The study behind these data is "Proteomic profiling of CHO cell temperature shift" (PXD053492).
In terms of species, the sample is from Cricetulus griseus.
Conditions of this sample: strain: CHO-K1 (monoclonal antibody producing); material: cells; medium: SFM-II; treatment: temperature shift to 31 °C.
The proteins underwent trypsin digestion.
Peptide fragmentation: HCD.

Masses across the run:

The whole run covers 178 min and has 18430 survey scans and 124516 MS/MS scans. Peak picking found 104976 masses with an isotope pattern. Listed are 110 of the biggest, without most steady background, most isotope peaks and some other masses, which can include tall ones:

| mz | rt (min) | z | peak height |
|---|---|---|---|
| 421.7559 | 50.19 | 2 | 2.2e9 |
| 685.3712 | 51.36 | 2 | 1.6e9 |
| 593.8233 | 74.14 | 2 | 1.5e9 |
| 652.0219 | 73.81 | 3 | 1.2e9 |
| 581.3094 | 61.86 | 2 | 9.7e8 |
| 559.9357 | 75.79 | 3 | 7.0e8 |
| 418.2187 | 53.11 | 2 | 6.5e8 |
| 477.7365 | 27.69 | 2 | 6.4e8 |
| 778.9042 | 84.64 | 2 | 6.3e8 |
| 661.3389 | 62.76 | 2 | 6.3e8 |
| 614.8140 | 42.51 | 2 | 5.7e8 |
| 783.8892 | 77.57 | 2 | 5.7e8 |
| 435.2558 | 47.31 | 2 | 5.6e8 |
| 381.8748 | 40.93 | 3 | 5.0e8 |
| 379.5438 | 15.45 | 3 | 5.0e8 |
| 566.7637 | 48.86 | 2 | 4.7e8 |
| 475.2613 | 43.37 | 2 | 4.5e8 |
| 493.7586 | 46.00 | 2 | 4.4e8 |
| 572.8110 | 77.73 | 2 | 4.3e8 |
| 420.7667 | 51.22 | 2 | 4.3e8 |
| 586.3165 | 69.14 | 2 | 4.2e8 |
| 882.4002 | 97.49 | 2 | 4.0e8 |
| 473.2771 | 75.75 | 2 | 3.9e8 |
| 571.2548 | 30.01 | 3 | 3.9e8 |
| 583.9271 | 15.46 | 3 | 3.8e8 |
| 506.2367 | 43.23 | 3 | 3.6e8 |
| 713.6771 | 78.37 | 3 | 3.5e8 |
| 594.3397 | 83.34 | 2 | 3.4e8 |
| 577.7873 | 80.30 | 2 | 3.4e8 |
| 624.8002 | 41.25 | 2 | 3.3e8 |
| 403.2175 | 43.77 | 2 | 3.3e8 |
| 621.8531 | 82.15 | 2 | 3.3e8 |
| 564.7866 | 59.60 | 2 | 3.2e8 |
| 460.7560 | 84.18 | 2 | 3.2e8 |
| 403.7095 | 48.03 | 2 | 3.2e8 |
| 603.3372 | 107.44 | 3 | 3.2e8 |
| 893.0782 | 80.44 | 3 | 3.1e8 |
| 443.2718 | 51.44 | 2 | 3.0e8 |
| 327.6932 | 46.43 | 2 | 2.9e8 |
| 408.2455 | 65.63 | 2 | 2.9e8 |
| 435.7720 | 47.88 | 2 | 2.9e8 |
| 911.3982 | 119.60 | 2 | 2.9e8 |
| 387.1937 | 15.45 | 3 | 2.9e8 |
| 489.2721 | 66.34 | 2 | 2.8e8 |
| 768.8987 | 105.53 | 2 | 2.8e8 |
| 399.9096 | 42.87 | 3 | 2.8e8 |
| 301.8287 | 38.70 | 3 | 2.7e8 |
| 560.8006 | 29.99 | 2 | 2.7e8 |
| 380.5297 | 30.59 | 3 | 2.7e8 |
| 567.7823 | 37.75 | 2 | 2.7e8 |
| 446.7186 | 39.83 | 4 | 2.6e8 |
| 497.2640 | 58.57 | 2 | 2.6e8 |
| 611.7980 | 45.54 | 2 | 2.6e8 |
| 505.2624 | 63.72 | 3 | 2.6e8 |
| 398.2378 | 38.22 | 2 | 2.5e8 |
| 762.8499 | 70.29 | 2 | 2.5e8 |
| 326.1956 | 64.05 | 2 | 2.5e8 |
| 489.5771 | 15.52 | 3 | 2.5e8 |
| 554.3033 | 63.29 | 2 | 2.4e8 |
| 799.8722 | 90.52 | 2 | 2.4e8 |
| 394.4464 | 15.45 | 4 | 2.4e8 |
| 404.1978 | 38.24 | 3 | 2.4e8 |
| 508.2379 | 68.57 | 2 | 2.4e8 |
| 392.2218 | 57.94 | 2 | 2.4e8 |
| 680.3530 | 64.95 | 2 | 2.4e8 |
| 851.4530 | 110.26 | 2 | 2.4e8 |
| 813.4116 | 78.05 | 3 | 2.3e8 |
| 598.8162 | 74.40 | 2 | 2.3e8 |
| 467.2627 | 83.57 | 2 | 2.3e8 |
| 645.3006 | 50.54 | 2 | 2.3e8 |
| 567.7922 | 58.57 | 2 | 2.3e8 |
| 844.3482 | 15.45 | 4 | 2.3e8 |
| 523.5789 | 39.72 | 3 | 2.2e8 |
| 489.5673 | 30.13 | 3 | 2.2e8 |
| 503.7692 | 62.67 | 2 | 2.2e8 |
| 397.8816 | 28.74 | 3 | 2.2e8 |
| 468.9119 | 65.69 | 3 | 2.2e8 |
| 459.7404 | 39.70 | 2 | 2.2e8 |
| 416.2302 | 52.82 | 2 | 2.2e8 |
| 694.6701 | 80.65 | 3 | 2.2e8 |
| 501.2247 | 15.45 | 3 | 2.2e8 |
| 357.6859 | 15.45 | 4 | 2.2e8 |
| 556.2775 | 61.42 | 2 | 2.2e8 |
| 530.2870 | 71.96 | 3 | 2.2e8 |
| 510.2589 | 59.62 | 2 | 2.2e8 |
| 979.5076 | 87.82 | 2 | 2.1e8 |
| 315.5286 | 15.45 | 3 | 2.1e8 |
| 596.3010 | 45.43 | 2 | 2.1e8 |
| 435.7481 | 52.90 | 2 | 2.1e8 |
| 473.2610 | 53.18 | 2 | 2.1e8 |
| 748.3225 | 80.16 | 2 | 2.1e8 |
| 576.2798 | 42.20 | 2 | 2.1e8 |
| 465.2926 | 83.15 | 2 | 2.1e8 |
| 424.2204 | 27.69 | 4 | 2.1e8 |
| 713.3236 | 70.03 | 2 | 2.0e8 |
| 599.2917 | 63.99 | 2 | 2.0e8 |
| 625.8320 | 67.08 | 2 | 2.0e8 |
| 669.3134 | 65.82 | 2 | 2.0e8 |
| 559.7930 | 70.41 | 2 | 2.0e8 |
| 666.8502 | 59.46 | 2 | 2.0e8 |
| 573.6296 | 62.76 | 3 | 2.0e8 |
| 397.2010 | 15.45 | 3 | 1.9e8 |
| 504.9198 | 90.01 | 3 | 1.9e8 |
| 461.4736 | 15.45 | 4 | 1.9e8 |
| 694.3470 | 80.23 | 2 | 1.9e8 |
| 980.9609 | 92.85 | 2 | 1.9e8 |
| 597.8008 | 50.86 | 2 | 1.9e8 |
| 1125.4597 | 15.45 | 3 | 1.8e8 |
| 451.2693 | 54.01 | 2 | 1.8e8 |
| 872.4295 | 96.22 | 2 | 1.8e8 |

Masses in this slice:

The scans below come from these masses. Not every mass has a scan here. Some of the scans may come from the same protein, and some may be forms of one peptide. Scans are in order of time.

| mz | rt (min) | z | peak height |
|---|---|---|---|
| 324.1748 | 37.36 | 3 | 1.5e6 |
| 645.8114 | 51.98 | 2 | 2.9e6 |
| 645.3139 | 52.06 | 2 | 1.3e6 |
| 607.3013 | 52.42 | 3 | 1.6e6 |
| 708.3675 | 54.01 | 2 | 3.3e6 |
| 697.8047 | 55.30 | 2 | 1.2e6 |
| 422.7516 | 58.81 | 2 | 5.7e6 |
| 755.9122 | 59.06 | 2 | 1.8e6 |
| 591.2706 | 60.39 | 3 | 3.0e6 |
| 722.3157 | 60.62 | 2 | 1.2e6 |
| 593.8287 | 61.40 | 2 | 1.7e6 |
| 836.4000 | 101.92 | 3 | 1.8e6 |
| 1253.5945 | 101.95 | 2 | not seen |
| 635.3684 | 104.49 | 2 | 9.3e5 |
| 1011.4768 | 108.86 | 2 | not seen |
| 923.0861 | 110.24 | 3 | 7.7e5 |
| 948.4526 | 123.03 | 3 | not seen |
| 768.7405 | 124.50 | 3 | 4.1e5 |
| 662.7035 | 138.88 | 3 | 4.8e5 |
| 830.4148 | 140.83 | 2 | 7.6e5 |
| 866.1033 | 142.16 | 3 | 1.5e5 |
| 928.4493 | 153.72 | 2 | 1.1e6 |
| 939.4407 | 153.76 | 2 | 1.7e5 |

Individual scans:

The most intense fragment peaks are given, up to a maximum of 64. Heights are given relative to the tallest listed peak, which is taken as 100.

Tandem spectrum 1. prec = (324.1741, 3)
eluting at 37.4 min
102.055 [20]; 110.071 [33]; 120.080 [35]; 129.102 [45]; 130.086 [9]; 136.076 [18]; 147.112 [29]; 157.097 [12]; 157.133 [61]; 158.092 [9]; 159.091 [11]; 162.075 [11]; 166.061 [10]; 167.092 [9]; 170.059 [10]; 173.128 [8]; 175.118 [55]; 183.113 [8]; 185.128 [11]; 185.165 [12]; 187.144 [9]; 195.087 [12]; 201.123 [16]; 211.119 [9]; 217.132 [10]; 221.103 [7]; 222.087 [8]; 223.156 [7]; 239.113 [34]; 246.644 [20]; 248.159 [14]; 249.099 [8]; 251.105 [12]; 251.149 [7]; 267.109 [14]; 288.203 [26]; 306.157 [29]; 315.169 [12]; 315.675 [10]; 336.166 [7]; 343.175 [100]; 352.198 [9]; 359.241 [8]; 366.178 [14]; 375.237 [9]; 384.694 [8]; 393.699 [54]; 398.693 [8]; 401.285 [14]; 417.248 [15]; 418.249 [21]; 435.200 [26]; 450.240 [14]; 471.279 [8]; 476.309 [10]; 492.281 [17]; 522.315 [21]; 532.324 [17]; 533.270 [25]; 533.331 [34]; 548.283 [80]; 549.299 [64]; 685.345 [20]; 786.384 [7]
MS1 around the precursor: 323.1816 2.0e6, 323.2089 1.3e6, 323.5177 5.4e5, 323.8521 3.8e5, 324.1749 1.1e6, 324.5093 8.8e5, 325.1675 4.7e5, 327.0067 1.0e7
Peptide call: ALTHLEMR (almost certain)
Protein: Metastasis-associated gene family, member 2 (Mta2, A0A061I8L9)
What each peak is:
102.055	Imm-E
110.071	Imm-H
157.133	a2+
158.092	y1-NH3+
175.118	y1+
185.128	b2+
306.157	y2+
343.175	y5++
352.198	internal LTH
384.694	y6-H2O++
393.699	y6++
435.200	y3+
450.240	y7++
548.283	y4+
685.345	y5+
786.384	y6+

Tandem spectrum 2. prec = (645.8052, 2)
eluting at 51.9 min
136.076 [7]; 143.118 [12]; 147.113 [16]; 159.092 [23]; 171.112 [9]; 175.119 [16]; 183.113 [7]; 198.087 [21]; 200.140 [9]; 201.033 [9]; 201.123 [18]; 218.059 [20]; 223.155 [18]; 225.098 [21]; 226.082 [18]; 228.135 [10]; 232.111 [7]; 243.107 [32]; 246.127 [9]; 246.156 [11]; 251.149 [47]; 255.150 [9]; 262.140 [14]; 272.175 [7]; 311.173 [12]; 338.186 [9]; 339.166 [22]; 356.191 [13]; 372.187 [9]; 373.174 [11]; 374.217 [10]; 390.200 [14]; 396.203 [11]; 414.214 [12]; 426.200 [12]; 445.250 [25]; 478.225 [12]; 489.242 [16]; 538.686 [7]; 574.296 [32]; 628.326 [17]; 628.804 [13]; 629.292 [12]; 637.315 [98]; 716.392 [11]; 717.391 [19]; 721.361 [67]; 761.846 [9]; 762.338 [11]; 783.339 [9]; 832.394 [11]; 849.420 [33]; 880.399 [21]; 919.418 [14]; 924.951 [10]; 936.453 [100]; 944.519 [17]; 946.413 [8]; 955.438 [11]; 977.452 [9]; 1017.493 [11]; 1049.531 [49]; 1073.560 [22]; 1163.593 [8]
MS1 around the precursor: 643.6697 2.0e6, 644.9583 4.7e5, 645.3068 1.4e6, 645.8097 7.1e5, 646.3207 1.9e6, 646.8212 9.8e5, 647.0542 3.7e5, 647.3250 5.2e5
Peptide call: GC[Carbamidomethyl]ENLN[Deamidated]LVQDK (about even); or GC[Carbamidomethyl]EN[Deamidated]LNLVQDK (less likely)
The fragments leave the site open.
Protein: Nuclear FMR1 interacting protein 2 (LOC100757378, A0A8C2MPD8), if the peptide is right
What each peak is for the leading candidate:
147.113	y1+
218.059	b2+
262.140	y2+
372.187	y3-H2O+
373.174	y3-NH3+
390.200	y3+
717.391	y6+
944.519	y8+
1073.560	y9+

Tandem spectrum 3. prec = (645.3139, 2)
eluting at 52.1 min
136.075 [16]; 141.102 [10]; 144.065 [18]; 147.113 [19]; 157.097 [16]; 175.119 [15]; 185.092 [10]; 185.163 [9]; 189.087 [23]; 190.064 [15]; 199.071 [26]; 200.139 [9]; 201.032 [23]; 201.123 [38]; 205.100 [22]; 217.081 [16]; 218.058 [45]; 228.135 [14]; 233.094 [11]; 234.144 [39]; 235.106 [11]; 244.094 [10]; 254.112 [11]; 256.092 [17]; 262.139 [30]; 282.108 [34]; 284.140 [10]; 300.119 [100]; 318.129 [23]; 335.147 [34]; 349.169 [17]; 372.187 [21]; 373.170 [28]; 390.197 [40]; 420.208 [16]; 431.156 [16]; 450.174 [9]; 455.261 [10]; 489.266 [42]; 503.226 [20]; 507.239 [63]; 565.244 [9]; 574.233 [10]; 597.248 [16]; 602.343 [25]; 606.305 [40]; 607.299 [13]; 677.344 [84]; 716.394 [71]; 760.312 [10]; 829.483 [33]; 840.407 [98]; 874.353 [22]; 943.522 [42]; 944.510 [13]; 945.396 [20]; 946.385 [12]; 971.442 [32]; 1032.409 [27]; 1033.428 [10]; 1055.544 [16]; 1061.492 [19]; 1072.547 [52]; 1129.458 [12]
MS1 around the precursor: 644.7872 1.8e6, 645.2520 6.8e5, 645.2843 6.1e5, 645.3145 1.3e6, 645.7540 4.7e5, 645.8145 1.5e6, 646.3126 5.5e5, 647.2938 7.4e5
Peptide call: GC[Carbamidomethyl]ENLNLVQDK (highly likely)
Protein: Nuclear FMR1 interacting protein 2 (LOC100757378, A0A8C2MPD8)
What each peak is:
147.113	y1+
190.064	a2+
218.058	b2+
262.139	y2+
372.187	y3-H2O+
373.170	y3-NH3+
390.197	y3+
455.261	internal NLNL
489.266	y4+
574.233	b5+
602.343	y5+
716.394	y6+
829.483	y7+
943.522	y8+
1055.544	y9-NH3+
Looks chimeric with: DTTMYAVSADSK (2+, m/z 644.79): b2+ 217.081, y2+ 234.144, b3+ 318.129, y3+ 349.169, y4+ 420.208, y5+ 507.239, y6+ 606.305, y7+ 677.344, y8+ 840.407

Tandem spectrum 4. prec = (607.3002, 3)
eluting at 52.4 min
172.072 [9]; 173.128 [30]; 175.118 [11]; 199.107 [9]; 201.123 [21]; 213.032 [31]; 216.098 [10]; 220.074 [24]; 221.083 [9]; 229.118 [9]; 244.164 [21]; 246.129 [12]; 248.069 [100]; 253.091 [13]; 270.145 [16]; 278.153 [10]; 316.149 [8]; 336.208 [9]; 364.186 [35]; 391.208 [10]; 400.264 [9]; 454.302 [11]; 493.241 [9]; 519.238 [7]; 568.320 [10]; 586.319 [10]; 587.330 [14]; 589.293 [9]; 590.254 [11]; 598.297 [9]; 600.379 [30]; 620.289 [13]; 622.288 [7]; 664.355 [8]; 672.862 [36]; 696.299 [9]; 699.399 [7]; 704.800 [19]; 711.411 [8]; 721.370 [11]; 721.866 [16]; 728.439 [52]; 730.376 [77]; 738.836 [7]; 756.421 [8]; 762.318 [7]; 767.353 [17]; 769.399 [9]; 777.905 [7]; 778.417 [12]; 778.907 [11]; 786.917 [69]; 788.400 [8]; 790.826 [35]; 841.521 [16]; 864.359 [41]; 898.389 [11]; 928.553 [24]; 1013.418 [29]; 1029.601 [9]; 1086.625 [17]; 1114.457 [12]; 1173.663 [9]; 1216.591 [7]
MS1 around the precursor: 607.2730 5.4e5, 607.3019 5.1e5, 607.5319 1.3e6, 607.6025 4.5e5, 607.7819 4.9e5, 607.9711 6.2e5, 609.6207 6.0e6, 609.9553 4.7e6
Peptide call: SC[Carbamidomethyl]IDGNSGTSIQSLRPK (almost certain)
Protein: 1-acylglycerol-3-phosphate O-acyltransferase ABHD5 (A0A8C2MXW6)
What each peak is:
172.072	internal GN
216.098	internal QS
220.074	a2+
229.118	internal ID
244.164	y2+
248.069	b2+
400.264	y3+
587.330	y11++
600.379	y5+
664.355	y13-NH3++
672.862	y13++
711.411	y6-NH3+
721.370	y14-H2O++
721.866	y14-NH3++
728.439	y6+
730.376	y14++
777.905	y15-H2O++
786.917	y15++
841.521	y7+
928.553	y8+
1029.601	y9+
1086.625	y10+
1173.663	y11+
Looks chimeric with: VTDMFTDQEK (2+, m/z 607.27): b2+ 201.123, b3+ 316.149, y4+ 519.238, y5+ 620.289, y6+ 767.353, y7+ 898.389, y8+ 1013.418

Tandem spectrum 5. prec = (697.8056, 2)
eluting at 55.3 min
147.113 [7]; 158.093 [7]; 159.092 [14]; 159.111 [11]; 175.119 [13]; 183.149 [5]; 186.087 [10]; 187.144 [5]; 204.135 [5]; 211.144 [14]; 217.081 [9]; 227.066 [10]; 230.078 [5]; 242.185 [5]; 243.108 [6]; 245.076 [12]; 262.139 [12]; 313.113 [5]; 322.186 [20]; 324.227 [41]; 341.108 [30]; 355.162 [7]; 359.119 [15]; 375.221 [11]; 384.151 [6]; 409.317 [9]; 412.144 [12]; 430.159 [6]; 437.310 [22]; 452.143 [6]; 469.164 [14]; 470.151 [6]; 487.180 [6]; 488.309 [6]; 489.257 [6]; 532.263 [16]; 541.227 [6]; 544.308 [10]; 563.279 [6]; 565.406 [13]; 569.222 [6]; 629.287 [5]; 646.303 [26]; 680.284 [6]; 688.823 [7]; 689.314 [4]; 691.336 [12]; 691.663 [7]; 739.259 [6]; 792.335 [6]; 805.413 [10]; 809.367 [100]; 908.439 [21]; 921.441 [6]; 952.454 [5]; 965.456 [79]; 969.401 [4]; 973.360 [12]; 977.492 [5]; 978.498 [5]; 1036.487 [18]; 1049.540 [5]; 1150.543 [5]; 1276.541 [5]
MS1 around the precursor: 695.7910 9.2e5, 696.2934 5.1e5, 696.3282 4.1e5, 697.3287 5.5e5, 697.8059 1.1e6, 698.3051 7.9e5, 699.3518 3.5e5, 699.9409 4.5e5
Peptide call: EDNAGVYNGNWR (almost certain)
Protein: Alpha-aminoadipic semialdehyde dehydrogenase (Aldh7a1, A0A8C2QGC7)
What each peak is:
158.093	y1-NH3+
159.092	Imm-W
175.119	y1+
186.087	internal NA
217.081	a2+
227.066	b2-H2O+
230.078	internal DN
243.108	internal NAG
245.076	b2+
341.108	b3-H2O+
359.119	b3+
412.144	b4-H2O+
430.159	b4+
469.164	b5-H2O+
470.151	b5-NH3+
487.180	b5+
532.263	y4+
569.222	b6-NH3+
629.287	y5-NH3+
646.303	y5+
792.335	y6-NH3+
809.367	y6+
908.439	y7+
965.456	y8+
1036.487	y9+
1150.543	y10+

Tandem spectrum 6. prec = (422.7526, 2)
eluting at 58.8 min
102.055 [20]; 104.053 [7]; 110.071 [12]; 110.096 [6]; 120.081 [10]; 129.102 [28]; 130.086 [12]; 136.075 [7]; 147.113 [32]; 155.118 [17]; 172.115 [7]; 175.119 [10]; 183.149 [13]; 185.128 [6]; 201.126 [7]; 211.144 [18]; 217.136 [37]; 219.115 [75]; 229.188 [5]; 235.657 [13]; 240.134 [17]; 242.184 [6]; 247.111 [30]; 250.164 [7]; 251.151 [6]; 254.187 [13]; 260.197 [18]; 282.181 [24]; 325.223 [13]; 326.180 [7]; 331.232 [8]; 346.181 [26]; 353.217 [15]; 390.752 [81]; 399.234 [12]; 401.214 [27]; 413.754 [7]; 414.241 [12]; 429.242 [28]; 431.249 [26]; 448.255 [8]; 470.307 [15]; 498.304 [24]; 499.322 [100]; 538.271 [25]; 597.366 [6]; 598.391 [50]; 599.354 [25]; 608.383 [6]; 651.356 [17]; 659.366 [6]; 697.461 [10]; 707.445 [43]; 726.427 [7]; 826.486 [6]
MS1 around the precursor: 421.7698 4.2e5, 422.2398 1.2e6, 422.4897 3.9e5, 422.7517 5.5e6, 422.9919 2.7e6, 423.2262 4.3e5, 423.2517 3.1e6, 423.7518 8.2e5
Peptide call: M[Oxidation]VVPAALK (highly likely)
Protein: Large ribosomal subunit protein uL13 (Rpl13a, A0A8C2MI56)
What each peak is:
104.053	Imm-M
129.102	y1-H2O+
130.086	y1-NH3+
147.113	y1+
219.115	a2+
240.134	internal PAA
242.184	y2-H2O+
247.111	b2+
250.164	y5++
260.197	y2+
282.181	b3-CH4SO+
331.232	y3+
346.181	b3+
353.217	internal PAAL
390.752	prec-CH4SO++
414.241	prec-NH3++
499.322	y5+
598.391	y6+
697.461	y7+
Looks chimeric with: LREVVETPLLHPER (4+, m/z 422.74): y1+ 175.119, b3+ 399.234, y3+ 401.214, b4+ 498.304, y4+ 538.271, y5+ 651.356

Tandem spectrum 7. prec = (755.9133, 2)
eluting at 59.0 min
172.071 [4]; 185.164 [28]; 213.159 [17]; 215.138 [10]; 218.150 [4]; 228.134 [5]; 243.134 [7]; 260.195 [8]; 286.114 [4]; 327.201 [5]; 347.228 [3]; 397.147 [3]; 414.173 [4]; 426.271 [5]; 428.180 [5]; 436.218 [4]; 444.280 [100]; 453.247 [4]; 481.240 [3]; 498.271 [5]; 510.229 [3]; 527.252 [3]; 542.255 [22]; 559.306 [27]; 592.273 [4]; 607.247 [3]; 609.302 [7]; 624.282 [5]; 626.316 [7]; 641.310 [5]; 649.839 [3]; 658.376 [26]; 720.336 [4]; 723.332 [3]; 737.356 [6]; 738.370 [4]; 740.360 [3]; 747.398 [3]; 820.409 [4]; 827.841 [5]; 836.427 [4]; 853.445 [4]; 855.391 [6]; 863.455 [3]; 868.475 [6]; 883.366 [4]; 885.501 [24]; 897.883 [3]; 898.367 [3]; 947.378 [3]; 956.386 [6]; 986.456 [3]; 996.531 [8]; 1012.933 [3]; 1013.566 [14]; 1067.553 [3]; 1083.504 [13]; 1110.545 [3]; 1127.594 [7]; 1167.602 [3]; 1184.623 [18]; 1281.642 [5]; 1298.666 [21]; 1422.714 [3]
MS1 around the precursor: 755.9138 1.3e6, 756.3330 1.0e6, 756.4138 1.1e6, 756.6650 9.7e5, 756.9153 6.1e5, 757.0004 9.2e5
Peptide call: VLNGNQQVVDPSLK (almost certain)
Protein: Nuclear FMR1 interacting protein 2 (LOC100757378, A0A8C2MPD8)
What each peak is:
172.071	internal NG
185.164	a2+
213.159	b2+
228.134	internal LN
260.195	y2+
286.114	internal NGN
327.201	b3+
347.228	y3+
414.173	internal NGNQ
426.271	y4-H2O+
444.280	y4+
481.240	b5-NH3+
498.271	b5+
559.306	y5+
609.302	b6-NH3+
649.839	y12++
658.376	y6+
737.356	b7-NH3+
747.398	prec-NH3++
836.427	b8-NH3+
853.445	b8+
868.475	y8-NH3+
885.501	y8+
996.531	y9-NH3+
1013.566	y9+
1067.553	b10+
1127.594	y10+
1167.602	y11-NH3+
1184.623	y11+
1281.642	y12-NH3+
1298.666	y12+

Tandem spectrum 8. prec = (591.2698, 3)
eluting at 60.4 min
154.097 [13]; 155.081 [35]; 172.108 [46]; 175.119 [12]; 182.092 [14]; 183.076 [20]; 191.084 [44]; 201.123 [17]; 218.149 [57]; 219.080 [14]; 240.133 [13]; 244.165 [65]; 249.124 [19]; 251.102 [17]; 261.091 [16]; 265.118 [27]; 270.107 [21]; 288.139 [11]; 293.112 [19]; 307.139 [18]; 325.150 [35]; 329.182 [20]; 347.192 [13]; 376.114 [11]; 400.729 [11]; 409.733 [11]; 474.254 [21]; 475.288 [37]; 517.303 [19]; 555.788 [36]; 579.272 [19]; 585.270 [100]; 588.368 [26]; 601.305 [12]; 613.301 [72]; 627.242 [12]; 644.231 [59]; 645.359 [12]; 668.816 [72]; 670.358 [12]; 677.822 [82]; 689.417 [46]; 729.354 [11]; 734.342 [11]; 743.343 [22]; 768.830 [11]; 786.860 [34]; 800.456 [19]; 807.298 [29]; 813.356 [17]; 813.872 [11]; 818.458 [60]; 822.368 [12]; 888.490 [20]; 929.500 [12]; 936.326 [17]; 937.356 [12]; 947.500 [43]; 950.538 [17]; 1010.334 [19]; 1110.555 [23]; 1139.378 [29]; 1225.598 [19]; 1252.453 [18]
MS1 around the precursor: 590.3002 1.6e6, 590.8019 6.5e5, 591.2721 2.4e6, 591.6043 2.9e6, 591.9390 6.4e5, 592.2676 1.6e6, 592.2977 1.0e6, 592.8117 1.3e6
Peptide call: QASMEDYEETIKEAK (almost certain)
Protein: Alpha-aminoadipic semialdehyde dehydrogenase (Aldh7a1, A0A8C2QGC7)
What each peak is:
172.108	a2+
182.092	b2-H2O+
183.076	b2-NH3+
191.084	internal SM-CO
201.123	y2-NH3+
218.149	y2+
219.080	internal SM
261.091	internal ME
265.118	internal YE-CO
270.107	b3-NH3+
293.112	internal YE
329.182	y3-H2O+
347.192	y3+
376.114	internal MED
400.729	y7-H2O++
409.733	y7++
474.254	y8++
475.288	y4+
555.788	y9++
585.270	prec-H2O+++
588.368	y5+
613.301	y10++
644.231	b6-H2O+
668.816	y11-H2O++
677.822	y11++
689.417	y6+
734.342	y12-H2O++
743.343	y12++
768.830	b13-H2O++
786.860	y13++
800.456	y7-H2O+
807.298	b7-H2O+
813.356	b14++
813.872	y14-NH3++
818.458	y7+
822.368	y14++
929.500	y8-H2O+
936.326	b8-H2O+
947.500	y8+
1110.555	y9+
1225.598	y10+

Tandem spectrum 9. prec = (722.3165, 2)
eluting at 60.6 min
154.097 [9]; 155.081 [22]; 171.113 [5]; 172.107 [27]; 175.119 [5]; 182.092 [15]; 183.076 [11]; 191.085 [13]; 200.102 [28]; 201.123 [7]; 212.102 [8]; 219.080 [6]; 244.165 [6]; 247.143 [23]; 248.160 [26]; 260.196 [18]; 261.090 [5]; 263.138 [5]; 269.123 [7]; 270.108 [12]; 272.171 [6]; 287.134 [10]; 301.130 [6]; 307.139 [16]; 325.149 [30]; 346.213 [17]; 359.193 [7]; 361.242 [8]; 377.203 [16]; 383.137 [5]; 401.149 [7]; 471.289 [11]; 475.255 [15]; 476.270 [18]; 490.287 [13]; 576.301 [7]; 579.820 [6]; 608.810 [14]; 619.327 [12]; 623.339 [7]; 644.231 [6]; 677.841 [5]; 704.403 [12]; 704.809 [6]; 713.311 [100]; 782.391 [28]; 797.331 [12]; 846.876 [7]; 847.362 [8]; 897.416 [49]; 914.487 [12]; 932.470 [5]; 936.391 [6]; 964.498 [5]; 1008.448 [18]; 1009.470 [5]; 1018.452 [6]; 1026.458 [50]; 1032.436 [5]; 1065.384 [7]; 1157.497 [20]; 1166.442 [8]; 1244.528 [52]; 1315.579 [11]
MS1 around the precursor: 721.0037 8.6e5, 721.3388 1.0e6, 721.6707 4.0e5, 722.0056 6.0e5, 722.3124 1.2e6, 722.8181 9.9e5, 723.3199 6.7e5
Compared with scan 8, the neutral mass is about 328.17 Da lighter. Moved by the same mass: that scan's y5+ to 260.196 (y2+ here), y6+ to 361.242 (y3+ here), y7+ to 490.287 (y4+ here), y8+ to 619.327 (y5+ here), y9+ to 782.391 (y6+ here).
Peptide call: QASMEDYEETIK (almost certain)
Protein: Alpha-aminoadipic semialdehyde dehydrogenase (Aldh7a1, A0A8C2QGC7)
What each peak is:
172.107	a2+
182.092	b2-H2O+
183.076	b2-NH3+
191.085	internal SM-CO
200.102	b2+
219.080	internal SM
260.196	y2+
261.090	internal ME
269.123	b3-H2O+
270.108	b3-NH3+
287.134	b3+
361.242	y3+
401.149	b4-NH3+
490.287	y4+
619.327	y5+
644.231	b6-H2O+
713.311	prec-H2O++
782.391	y6+
897.416	y7+
1008.448	y8-H2O+
1026.458	y8+
1065.384	b9-H2O+
1157.497	y9+
1244.528	y10+
1315.579	y11+

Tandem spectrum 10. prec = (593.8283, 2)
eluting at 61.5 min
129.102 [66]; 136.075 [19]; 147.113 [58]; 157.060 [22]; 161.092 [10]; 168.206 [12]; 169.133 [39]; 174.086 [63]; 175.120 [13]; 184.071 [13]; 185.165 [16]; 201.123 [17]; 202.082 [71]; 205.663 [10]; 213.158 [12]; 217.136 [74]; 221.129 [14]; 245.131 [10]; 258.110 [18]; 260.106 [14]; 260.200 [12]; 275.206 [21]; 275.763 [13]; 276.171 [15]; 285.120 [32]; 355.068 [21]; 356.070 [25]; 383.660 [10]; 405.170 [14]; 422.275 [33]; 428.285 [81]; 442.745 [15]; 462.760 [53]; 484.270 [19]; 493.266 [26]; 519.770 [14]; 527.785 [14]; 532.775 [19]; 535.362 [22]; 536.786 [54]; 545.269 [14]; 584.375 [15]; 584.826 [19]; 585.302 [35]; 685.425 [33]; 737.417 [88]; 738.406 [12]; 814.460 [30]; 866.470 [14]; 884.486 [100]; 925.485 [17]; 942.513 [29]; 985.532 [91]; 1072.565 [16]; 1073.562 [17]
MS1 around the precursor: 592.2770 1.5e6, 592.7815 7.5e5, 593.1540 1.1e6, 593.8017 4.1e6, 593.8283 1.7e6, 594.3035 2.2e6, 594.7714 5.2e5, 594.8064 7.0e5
Peptide call: IMQETGVPALK (almost certain)
Protein: Nuclear FMR1 interacting protein 2 (LOC100757378, A0A8C2MPD8)
What each peak is:
129.102	y1-H2O+
147.113	y1+
217.136	a2+
245.131	b2+
260.200	y2+
428.285	y4+
462.760	y9-H2O++
584.375	y6+
584.826	prec-H2O++
685.425	y7+
814.460	y8+
925.485	y9-NH3+
942.513	y9+
1073.562	y10+
Looks chimeric with: NSTFSDIFKK (2+, m/z 593.80): b2+ 202.082, y2+ 275.206, y3+ 422.275, y4+ 535.362, y6+ 737.417, y7+ 884.486, y8+ 985.532, y9+ 1072.565

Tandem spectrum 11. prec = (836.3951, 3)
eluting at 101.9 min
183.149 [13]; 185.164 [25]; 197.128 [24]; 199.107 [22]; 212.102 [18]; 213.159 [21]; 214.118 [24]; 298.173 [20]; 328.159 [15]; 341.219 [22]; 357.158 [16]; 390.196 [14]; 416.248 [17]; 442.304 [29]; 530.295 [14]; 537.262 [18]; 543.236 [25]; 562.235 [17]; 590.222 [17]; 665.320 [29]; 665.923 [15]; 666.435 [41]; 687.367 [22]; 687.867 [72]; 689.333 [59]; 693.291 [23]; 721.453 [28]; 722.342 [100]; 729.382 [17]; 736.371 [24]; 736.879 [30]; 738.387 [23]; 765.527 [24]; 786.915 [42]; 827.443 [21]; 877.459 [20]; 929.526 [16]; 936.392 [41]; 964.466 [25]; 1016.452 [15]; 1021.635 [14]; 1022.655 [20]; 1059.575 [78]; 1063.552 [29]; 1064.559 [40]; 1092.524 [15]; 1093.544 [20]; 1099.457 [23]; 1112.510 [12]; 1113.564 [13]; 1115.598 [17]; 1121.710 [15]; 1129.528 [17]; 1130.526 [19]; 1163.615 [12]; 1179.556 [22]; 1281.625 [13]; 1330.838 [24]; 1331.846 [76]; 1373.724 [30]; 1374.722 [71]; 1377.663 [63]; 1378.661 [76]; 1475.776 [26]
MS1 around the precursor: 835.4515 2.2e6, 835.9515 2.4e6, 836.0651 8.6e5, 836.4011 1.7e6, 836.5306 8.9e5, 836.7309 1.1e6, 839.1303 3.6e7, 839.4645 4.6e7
Peptide call: GSDC[Carbamidomethyl]GIVNVNIPTSGAEIGGAFGGEK selected as M+1 (highly likely)
Protein: Alpha-aminoadipic semialdehyde dehydrogenase (Aldh7a1, A0A8C2QGC7)
What each peak is:
328.159	internal NVN
390.196	y4+
537.262	y5+
543.236	internal PTSGAE
590.222	b6+
665.320	y7+
689.333	y15++
722.342	y8+
964.466	y10+
1016.452	b10+
1092.524	y12+
1112.510	b11-NH3+
1129.528	b11+
1130.526	b11+ 13C
1179.556	y13+
1377.663	y15+
1378.661	y15+ 13C

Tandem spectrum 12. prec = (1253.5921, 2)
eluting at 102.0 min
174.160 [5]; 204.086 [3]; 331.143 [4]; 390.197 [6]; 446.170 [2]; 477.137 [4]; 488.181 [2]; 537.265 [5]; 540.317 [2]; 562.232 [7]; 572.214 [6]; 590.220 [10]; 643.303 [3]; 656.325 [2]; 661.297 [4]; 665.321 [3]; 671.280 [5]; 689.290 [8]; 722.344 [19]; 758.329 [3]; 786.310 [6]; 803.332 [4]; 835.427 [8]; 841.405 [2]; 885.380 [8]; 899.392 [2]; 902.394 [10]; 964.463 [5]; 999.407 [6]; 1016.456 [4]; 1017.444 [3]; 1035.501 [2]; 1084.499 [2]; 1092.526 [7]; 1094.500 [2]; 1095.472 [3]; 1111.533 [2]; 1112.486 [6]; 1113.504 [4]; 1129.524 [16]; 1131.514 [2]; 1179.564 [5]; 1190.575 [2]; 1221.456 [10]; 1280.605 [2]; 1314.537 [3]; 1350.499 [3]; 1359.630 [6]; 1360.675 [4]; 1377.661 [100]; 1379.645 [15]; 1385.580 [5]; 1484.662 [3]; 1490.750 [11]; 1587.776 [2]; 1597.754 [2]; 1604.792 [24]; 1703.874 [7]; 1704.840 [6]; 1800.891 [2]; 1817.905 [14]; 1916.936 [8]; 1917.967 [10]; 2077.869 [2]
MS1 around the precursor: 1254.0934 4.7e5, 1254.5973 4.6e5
Peptide call: GSDC[Carbamidomethyl]GIVNVNIPTSGAEIGGAFGGEK (almost certain)
Protein: Alpha-aminoadipic semialdehyde dehydrogenase (Aldh7a1, A0A8C2QGC7)
What each peak is:
331.143	internal C[Carbamidomethyl]GI
390.197	y4+
446.170	internal DC[Carbamidomethyl]GI
477.137	b5+
537.265	y5+
572.214	b6-H2O+
590.220	b6+
661.297	a7+
665.321	y7+
671.280	b7-H2O+
689.290	b7+
722.344	y8+
786.310	b8-NH3+
803.332	b8+
835.427	y9+
885.380	b9-NH3+
902.394	b9+
964.463	y10+
999.407	b10-NH3+
1016.456	b10+
1035.501	y11+
1092.526	y12+
1111.533	b11-H2O+
1112.486	b11-NH3+
1129.524	b11+
1179.564	y13+
1280.605	y14+
1359.630	y15-H2O+
1377.661	y15+
1490.750	y16+
1587.776	y17-NH3+
1604.792	y17+
1703.874	y18+
1800.891	y19-NH3+
1817.905	y19+
1916.936	y20+

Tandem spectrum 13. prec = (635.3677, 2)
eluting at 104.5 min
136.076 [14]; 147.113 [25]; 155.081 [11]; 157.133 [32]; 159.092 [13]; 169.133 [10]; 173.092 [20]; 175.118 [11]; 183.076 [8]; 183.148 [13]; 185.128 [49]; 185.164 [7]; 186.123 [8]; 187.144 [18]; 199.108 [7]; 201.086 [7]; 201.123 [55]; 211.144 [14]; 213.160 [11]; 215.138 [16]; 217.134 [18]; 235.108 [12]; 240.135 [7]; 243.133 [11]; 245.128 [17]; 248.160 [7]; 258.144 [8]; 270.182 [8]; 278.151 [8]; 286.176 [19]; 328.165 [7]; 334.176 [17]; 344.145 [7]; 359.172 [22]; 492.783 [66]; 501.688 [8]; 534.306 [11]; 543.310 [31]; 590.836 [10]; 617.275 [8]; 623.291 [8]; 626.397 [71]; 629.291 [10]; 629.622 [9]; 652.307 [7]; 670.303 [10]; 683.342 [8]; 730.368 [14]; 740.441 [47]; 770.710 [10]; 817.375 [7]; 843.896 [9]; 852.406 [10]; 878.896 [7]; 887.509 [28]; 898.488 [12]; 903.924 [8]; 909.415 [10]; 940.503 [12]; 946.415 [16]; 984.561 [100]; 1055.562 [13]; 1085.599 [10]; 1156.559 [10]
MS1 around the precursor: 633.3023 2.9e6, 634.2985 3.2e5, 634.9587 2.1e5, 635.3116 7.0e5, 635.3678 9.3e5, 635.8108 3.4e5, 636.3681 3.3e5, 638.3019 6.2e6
Peptide call: ALTPFNPLAGLR (almost certain)
Protein: 1-acylglycerol-3-phosphate O-acyltransferase ABHD5 (A0A8C2MXW6)
What each peak is:
157.133	a2+
175.118	y1+
183.148	internal PL-CO
185.128	b2+
187.144	internal LT-CO
199.108	internal TP
211.144	internal PL
215.138	internal LT
217.134	internal PF-CO
245.128	internal PF
286.176	b3+
359.172	internal PFN
492.783	y9++
534.306	y10-H2O++
543.310	y10++
590.836	y11-H2O++
626.397	y6+
740.441	y7+
887.509	y8+
984.561	y9+
1085.599	y10+

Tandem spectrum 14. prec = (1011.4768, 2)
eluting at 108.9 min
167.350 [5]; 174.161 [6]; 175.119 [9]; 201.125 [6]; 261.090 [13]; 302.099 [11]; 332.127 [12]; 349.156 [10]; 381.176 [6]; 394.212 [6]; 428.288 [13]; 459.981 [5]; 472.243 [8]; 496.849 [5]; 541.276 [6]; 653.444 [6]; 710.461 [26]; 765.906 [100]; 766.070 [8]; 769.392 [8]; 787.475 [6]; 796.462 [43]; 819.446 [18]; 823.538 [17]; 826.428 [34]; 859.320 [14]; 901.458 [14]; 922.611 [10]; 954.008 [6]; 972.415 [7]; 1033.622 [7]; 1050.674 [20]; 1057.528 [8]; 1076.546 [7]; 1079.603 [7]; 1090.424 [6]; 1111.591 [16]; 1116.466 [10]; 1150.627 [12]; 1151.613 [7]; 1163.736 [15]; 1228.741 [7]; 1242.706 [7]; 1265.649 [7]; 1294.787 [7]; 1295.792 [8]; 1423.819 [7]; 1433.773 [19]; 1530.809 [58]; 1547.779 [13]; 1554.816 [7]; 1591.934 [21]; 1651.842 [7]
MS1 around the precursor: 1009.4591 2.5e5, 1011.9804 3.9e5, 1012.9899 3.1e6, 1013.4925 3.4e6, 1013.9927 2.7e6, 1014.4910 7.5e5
Peptide call: MEAC[Carbamidomethyl]PPADAFIGFGGNVIR (almost certain)
Protein: Phosphoserine phosphatase (I79_017662, G3I2M2)
What each peak is:
175.119	y1+
261.090	b2+
332.127	b3+
381.176	internal PPAD
765.906	y15++
819.446	y8+
1079.603	y10+
1090.424	b10+
1150.627	y11+
1265.649	y12+
1433.773	y14+
1530.809	y15+

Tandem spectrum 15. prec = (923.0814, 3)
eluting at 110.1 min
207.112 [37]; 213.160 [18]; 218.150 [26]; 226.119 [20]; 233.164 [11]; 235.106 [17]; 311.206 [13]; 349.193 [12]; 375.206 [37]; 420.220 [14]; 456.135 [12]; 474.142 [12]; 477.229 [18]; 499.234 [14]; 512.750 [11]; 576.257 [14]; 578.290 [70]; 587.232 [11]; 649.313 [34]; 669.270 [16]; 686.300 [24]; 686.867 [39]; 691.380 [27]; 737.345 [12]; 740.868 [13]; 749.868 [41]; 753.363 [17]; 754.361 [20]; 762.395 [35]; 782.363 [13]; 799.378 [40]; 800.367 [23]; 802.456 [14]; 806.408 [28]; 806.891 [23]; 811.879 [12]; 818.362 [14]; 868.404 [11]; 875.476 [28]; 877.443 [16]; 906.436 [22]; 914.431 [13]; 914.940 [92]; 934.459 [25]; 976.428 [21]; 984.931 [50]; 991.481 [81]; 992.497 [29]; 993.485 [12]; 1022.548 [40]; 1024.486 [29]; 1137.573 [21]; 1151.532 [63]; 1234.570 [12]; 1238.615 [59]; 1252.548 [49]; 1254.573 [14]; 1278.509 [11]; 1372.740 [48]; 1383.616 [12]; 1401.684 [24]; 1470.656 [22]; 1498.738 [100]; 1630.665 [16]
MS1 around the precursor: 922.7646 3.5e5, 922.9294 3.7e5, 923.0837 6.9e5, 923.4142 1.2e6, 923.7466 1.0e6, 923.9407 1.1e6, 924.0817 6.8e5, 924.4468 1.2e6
Peptide call: VLEDNDLPGAIC[Carbamidomethyl]SMTC[Carbamidomethyl]GGADIGTAMAK (almost certain)
Protein: Alpha-aminoadipic semialdehyde dehydrogenase (Aldh7a1, A0A8C2QGC7)
What each peak is:
213.160	b2+
218.150	y2+
226.119	internal PGA
349.193	y3+
420.220	y4+
474.142	internal EDND
499.234	internal PGAIC[Carbamidomethyl]
576.257	y12++
578.290	y6+
669.270	b6-NH3+
686.300	b6+
691.380	y7+
782.363	b7-NH3+
799.378	b7+
806.408	y8+
877.443	y9+
934.459	y10+
976.428	y20-NH3++
984.931	y20++
991.481	y11+
1024.486	b10+
1137.573	b11+
1151.532	y12+
1234.570	y13-H2O+
1252.548	y13+
1383.616	y14+
1470.656	y15+
1630.665	y16+

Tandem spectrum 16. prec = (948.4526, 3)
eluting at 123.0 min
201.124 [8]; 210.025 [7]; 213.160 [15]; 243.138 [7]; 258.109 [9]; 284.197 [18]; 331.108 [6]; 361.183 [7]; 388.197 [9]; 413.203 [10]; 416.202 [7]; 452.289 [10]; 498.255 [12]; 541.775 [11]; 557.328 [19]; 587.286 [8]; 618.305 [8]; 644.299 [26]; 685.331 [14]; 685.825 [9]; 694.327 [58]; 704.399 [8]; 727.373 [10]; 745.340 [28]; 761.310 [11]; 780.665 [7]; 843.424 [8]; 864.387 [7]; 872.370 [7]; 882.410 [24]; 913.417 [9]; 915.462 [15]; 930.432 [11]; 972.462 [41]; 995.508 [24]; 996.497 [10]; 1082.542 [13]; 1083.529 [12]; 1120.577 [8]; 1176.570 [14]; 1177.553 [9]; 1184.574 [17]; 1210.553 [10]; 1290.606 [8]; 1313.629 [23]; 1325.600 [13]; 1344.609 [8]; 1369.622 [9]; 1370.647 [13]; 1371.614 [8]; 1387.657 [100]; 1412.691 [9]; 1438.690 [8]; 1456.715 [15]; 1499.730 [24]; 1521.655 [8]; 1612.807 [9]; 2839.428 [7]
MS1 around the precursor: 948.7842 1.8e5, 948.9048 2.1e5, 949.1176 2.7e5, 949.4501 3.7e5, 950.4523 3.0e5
Peptide call: SPLDPDSGLLSC[Carbamidomethyl]TLPNGFGGLTGPEGER (highly likely)
Protein: SUMO/sentrin specific peptidase 3 (Senp3, G3GY76)
What each peak is:
201.124	internal LS
284.197	internal GLL
361.183	y3+
413.203	b4+
587.286	y5+
644.299	y6+
685.331	y14-H2O++
685.825	y14-NH3++
694.327	y14++
745.340	y7+
882.410	b9+
915.462	y9+
972.462	y10+
995.508	b10+
1082.542	b11+
1176.570	y12+
1290.606	y13+
1325.600	b13-H2O+
1370.647	y14-NH3+
1387.657	y14+
1438.690	b14-H2O+
1456.715	b14+

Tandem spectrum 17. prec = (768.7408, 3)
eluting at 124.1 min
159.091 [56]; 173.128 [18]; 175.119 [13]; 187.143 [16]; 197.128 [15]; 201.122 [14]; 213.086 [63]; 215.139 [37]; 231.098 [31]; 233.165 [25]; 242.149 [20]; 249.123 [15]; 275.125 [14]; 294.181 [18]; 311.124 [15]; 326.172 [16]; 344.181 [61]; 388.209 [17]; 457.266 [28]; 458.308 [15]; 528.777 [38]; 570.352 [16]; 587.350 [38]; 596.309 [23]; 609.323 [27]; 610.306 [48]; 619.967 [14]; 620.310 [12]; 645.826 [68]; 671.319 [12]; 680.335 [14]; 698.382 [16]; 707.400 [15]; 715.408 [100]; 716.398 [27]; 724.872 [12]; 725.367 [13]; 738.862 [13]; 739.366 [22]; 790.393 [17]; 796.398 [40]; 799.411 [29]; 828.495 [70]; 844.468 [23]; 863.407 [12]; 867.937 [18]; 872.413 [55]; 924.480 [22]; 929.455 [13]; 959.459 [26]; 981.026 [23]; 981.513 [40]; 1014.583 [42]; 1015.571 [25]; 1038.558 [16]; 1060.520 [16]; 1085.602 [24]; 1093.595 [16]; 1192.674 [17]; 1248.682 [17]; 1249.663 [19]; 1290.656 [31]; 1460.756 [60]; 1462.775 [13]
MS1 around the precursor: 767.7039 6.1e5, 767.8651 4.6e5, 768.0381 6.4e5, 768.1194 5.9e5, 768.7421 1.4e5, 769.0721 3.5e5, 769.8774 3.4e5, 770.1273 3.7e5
Peptide call: [Acetyl]-STLLIHHPDYAWLQELGLR (almost certain)
Protein: Alpha-aminoadipic semialdehyde dehydrogenase (Aldh7a1, A0A8C2QGC7)
What each peak is:
159.091	Imm-W
175.119	y1+
187.143	internal TL-CO
197.128	internal TL-H2O
213.086	b2-H2O+
215.139	internal TL
231.098	b2+
242.149	internal LQ
275.125	internal HH
294.181	y5++
326.172	b3-H2O+
344.181	b3+
388.209	internal IHH
457.266	b4+
458.308	y4+
528.777	b9++
570.352	b5+
587.350	y5+
610.306	b10++
645.826	b11++
698.382	y6-NH3+
707.400	b6+
715.408	y6+
738.862	b12++
739.366	b12++ 13C
790.393	y13-H2O++
799.411	y13++
828.495	y7+
844.468	b7+
867.937	y14++
924.480	y15++
981.026	y16++
1014.583	y8+
1085.602	y9+
1248.682	y10+
1290.656	b11+
1460.756	y12+

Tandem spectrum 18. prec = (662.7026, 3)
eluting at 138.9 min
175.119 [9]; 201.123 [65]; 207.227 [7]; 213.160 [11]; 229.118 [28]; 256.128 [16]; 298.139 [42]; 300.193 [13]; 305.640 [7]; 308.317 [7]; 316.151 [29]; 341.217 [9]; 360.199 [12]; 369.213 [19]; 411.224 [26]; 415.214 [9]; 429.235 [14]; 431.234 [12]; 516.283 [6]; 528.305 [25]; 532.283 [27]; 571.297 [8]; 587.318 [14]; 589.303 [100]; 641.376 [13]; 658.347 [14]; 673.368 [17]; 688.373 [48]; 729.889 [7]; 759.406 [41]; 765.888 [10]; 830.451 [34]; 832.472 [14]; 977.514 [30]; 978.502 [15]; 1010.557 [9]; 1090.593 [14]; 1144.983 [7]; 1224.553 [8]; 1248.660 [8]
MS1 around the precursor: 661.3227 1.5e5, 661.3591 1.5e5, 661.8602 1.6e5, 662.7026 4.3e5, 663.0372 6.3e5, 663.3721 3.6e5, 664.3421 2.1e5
Peptide call: DLSLVLPSALFAAVGTAGQR (almost certain)
Protein: Alpha-aminoadipic semialdehyde dehydrogenase (Aldh7a1, A0A8C2QGC7)
What each peak is:
175.119	y1+
201.123	a2+
213.160	internal LV
229.118	b2+
256.128	internal PSA
298.139	b3-H2O+
300.193	internal SLV
316.151	b3+
360.199	y3+
369.213	internal LPSA
411.224	b4-H2O+
429.235	b4+
431.234	y4+
516.283	internal PSALF
528.305	b5+
532.283	y5+
571.297	y6-H2O+
587.318	internal PSALFA
589.303	y6+
641.376	b6+
673.368	y14++
688.373	y7+
759.406	y8+
830.451	y9+
977.514	y10+
1090.593	y11+
1248.660	y13+

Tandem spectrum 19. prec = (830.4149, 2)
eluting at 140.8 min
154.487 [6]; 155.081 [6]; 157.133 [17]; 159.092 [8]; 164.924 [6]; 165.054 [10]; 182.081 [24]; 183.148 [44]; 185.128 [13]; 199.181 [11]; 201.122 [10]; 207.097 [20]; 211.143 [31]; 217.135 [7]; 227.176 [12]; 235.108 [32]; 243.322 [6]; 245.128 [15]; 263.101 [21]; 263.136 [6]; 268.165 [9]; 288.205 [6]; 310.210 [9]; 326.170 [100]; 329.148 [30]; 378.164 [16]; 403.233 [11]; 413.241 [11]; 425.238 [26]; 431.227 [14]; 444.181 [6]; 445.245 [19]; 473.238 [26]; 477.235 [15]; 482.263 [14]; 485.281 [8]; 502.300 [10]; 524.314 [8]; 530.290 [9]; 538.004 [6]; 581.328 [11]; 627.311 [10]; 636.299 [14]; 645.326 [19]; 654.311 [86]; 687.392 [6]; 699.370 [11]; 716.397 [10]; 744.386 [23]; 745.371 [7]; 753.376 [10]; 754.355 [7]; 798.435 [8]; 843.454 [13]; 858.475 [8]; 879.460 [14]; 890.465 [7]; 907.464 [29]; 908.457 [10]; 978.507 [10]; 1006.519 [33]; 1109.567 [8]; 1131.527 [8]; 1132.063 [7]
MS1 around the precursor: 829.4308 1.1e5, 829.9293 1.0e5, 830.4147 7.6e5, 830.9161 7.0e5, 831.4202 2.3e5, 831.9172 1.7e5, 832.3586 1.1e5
Peptide call: YGPIVDVYVPLDFY (almost certain)
Protein: Serine/arginine-rich splicing factor 10 (Srsf10, A0A9J7JE67)
What each peak is:
182.081	y1+
268.165	internal GPI
310.210	internal PIV
326.170	internal PLD
329.148	y2+
378.164	internal DVY
403.233	a4+
425.238	internal PIVD
431.227	b4+
444.181	y3+
473.238	internal PLDF
477.235	internal VDVY
502.300	a5+
530.290	b5+
627.311	b6-H2O+
636.299	y5-H2O+
645.326	b6+
654.311	y5+
716.397	a7+
744.386	b7+
753.376	y6+
879.460	a8+
907.464	b8+
1006.519	b9+

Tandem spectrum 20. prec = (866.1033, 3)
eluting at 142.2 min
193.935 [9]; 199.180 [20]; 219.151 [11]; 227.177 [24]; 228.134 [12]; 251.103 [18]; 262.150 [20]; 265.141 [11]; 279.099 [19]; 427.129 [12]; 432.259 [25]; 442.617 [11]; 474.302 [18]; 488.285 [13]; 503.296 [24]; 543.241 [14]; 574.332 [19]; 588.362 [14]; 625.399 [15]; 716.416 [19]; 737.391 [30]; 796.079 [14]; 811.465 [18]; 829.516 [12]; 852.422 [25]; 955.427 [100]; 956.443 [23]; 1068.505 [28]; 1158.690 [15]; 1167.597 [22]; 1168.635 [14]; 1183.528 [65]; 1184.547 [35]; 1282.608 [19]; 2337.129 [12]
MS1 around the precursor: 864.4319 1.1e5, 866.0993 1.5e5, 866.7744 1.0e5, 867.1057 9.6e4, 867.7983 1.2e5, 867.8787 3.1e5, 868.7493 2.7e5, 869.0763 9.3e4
Peptide call: ILVEGIGEVQEFVDICDYAAGLSR (almost certain)
Protein: Alpha-aminoadipic semialdehyde dehydrogenase (Aldh7a1, A0A8C2QGC7)
What each peak is:
199.180	a2+
227.177	b2+
228.134	internal VQ
251.103	internal DY-CO
262.150	y2+
279.099	internal DY
432.259	y4+
503.296	y5+
574.332	y6+
625.399	b6+
737.391	y7+
811.465	b8+
852.422	y8+
955.427	y9+
1068.505	y10+
1183.528	y11+
1282.608	y12+

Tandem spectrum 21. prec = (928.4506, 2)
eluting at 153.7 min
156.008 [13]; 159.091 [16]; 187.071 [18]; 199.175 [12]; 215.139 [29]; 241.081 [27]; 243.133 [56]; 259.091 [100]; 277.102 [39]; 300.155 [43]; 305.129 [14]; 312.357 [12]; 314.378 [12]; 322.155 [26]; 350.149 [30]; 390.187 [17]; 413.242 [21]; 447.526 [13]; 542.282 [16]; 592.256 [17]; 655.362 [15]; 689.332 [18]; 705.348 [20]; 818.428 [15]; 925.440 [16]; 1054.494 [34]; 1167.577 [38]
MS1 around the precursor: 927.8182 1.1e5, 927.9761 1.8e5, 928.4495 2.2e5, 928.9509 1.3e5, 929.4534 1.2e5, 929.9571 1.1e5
Peptide call: WYITDFVELLGELEE (highly likely)
Protein: Phosphoserine phosphatase (I79_017662, G3I2M2)
What each peak is:
159.091	Imm-W
187.071	internal GE
215.139	internal IT
243.133	internal EL
259.091	y2-H2O+
277.102	y2+
300.155	internal LGE
322.155	a2+
350.149	b2+
390.187	y3+
689.332	y6+
925.440	b7+
1054.494	b8+
1167.577	b9+

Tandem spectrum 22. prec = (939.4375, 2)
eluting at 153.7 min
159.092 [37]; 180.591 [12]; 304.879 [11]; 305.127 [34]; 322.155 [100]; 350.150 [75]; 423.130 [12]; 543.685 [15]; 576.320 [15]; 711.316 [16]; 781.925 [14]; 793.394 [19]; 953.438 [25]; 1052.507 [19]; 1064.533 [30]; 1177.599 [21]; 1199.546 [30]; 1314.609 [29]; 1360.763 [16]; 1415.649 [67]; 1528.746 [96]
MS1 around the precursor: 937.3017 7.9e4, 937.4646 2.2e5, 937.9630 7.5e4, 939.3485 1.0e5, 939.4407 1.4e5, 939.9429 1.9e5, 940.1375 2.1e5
Peptide call: WYITDFVELLGELEE and a sodium ion in place of a proton (+21.982 Da), position not fixed by the fragments (about even)
Protein: Phosphoserine phosphatase (I79_017662, G3I2M2), if the peptide is right
What each peak is:
159.092	Imm-W
322.155	a2+
350.150	b2+
711.316	y6+
953.438	y8+
1052.507	y9+
1314.609	y11+
1415.649	y12+
1528.746	y13+

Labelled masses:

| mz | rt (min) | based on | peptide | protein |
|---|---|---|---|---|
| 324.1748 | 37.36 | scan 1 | ALTHLEMR | Mta2 |
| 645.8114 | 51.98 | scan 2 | GC[Carbamidomethyl]ENLN[Deamidated]LVQDK (only a guess) | Nuclear FMR1 interacting protein 2 (A0A8C2MPD8), if the peptide is right |
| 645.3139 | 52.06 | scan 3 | GC[Carbamidomethyl]ENLNLVQDK | Nuclear FMR1 interacting protein 2 (A0A8C2MPD8) |
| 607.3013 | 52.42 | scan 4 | SC[Carbamidomethyl]IDGNSGTSIQSLRPK | 1-acylglycerol-3-phosphate O-acyltransferase ABHD5 (A0A8C2MXW6) |
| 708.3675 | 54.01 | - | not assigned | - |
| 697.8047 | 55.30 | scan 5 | EDNAGVYNGNWR | Aldh7a1 |
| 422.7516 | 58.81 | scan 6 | M[Oxidation]VVPAALK | Rpl13a |
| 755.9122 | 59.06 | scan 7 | VLNGNQQVVDPSLK | Nuclear FMR1 interacting protein 2 (A0A8C2MPD8) |
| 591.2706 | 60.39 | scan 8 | QASMEDYEETIKEAK | Aldh7a1 |
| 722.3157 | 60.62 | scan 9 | QASMEDYEETIK | Aldh7a1 |
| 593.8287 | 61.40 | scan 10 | IMQETGVPALK | Nuclear FMR1 interacting protein 2 (A0A8C2MPD8) |
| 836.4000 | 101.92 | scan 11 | GSDC[Carbamidomethyl]GIVNVNIPTSGAEIGGAFGGEK selected as M+1 | Aldh7a1 |
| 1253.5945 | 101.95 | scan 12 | GSDC[Carbamidomethyl]GIVNVNIPTSGAEIGGAFGGEK | Aldh7a1 |
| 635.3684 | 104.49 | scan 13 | ALTPFNPLAGLR | 1-acylglycerol-3-phosphate O-acyltransferase ABHD5 (A0A8C2MXW6) |
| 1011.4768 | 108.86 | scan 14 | MEAC[Carbamidomethyl]PPADAFIGFGGNVIR | Phosphoserine phosphatase (G3I2M2) |
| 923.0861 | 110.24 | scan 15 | VLEDNDLPGAIC[Carbamidomethyl]SMTC[Carbamidomethyl]GGADIGTAMAK | Aldh7a1 |
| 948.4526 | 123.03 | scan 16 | SPLDPDSGLLSC[Carbamidomethyl]TLPNGFGGLTGPEGER | Senp3 |
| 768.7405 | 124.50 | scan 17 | [Acetyl]-STLLIHHPDYAWLQELGLR | Aldh7a1 |
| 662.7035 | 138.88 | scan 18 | DLSLVLPSALFAAVGTAGQR | Aldh7a1 |
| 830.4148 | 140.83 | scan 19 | YGPIVDVYVPLDFY | Srsf10 |
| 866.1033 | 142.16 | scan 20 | ILVEGIGEVQEFVDICDYAAGLSR | Aldh7a1 |
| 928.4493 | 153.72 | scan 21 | WYITDFVELLGELEE | Phosphoserine phosphatase (G3I2M2) |
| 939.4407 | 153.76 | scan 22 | WYITDFVELLGELEE plus a sodium ion in place of a proton (+21.982 Da), site not determined (only a guess) | Phosphoserine phosphatase (G3I2M2), if the peptide is right |

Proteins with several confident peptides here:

- Scans 3, 7 and 10: 3 peptides of Nuclear FMR1 interacting protein 2 (LOC100757378, A0A8C2MPD8). These scans cover residues 131-144 and 240-261 of its 700 residues. Scan 2 may belong here too.
- Scans 4 and 13: 2 peptides of 1-acylglycerol-3-phosphate O-acyltransferase ABHD5 (A0A8C2MXW6). These scans cover residues 206-217 and 300-316 of its 359 residues.
- Scans 5, 8, 9, 11, 12, 15, 17, 18 and 20: 8 peptides of Alpha-aminoadipic semialdehyde dehydrogenase (Aldh7a1, A0A8C2QGC7). These scans cover residues 30-60, 82-96, 139-162, 237-263, 310-329 and 475-500 of its 539 residues.
- Scans 14 and 21: 2 peptides of Phosphoserine phosphatase (I79_017662, G3I2M2). These scans cover residues 209-227 and 236-250 of its 250 residues. Scan 22 may belong here too.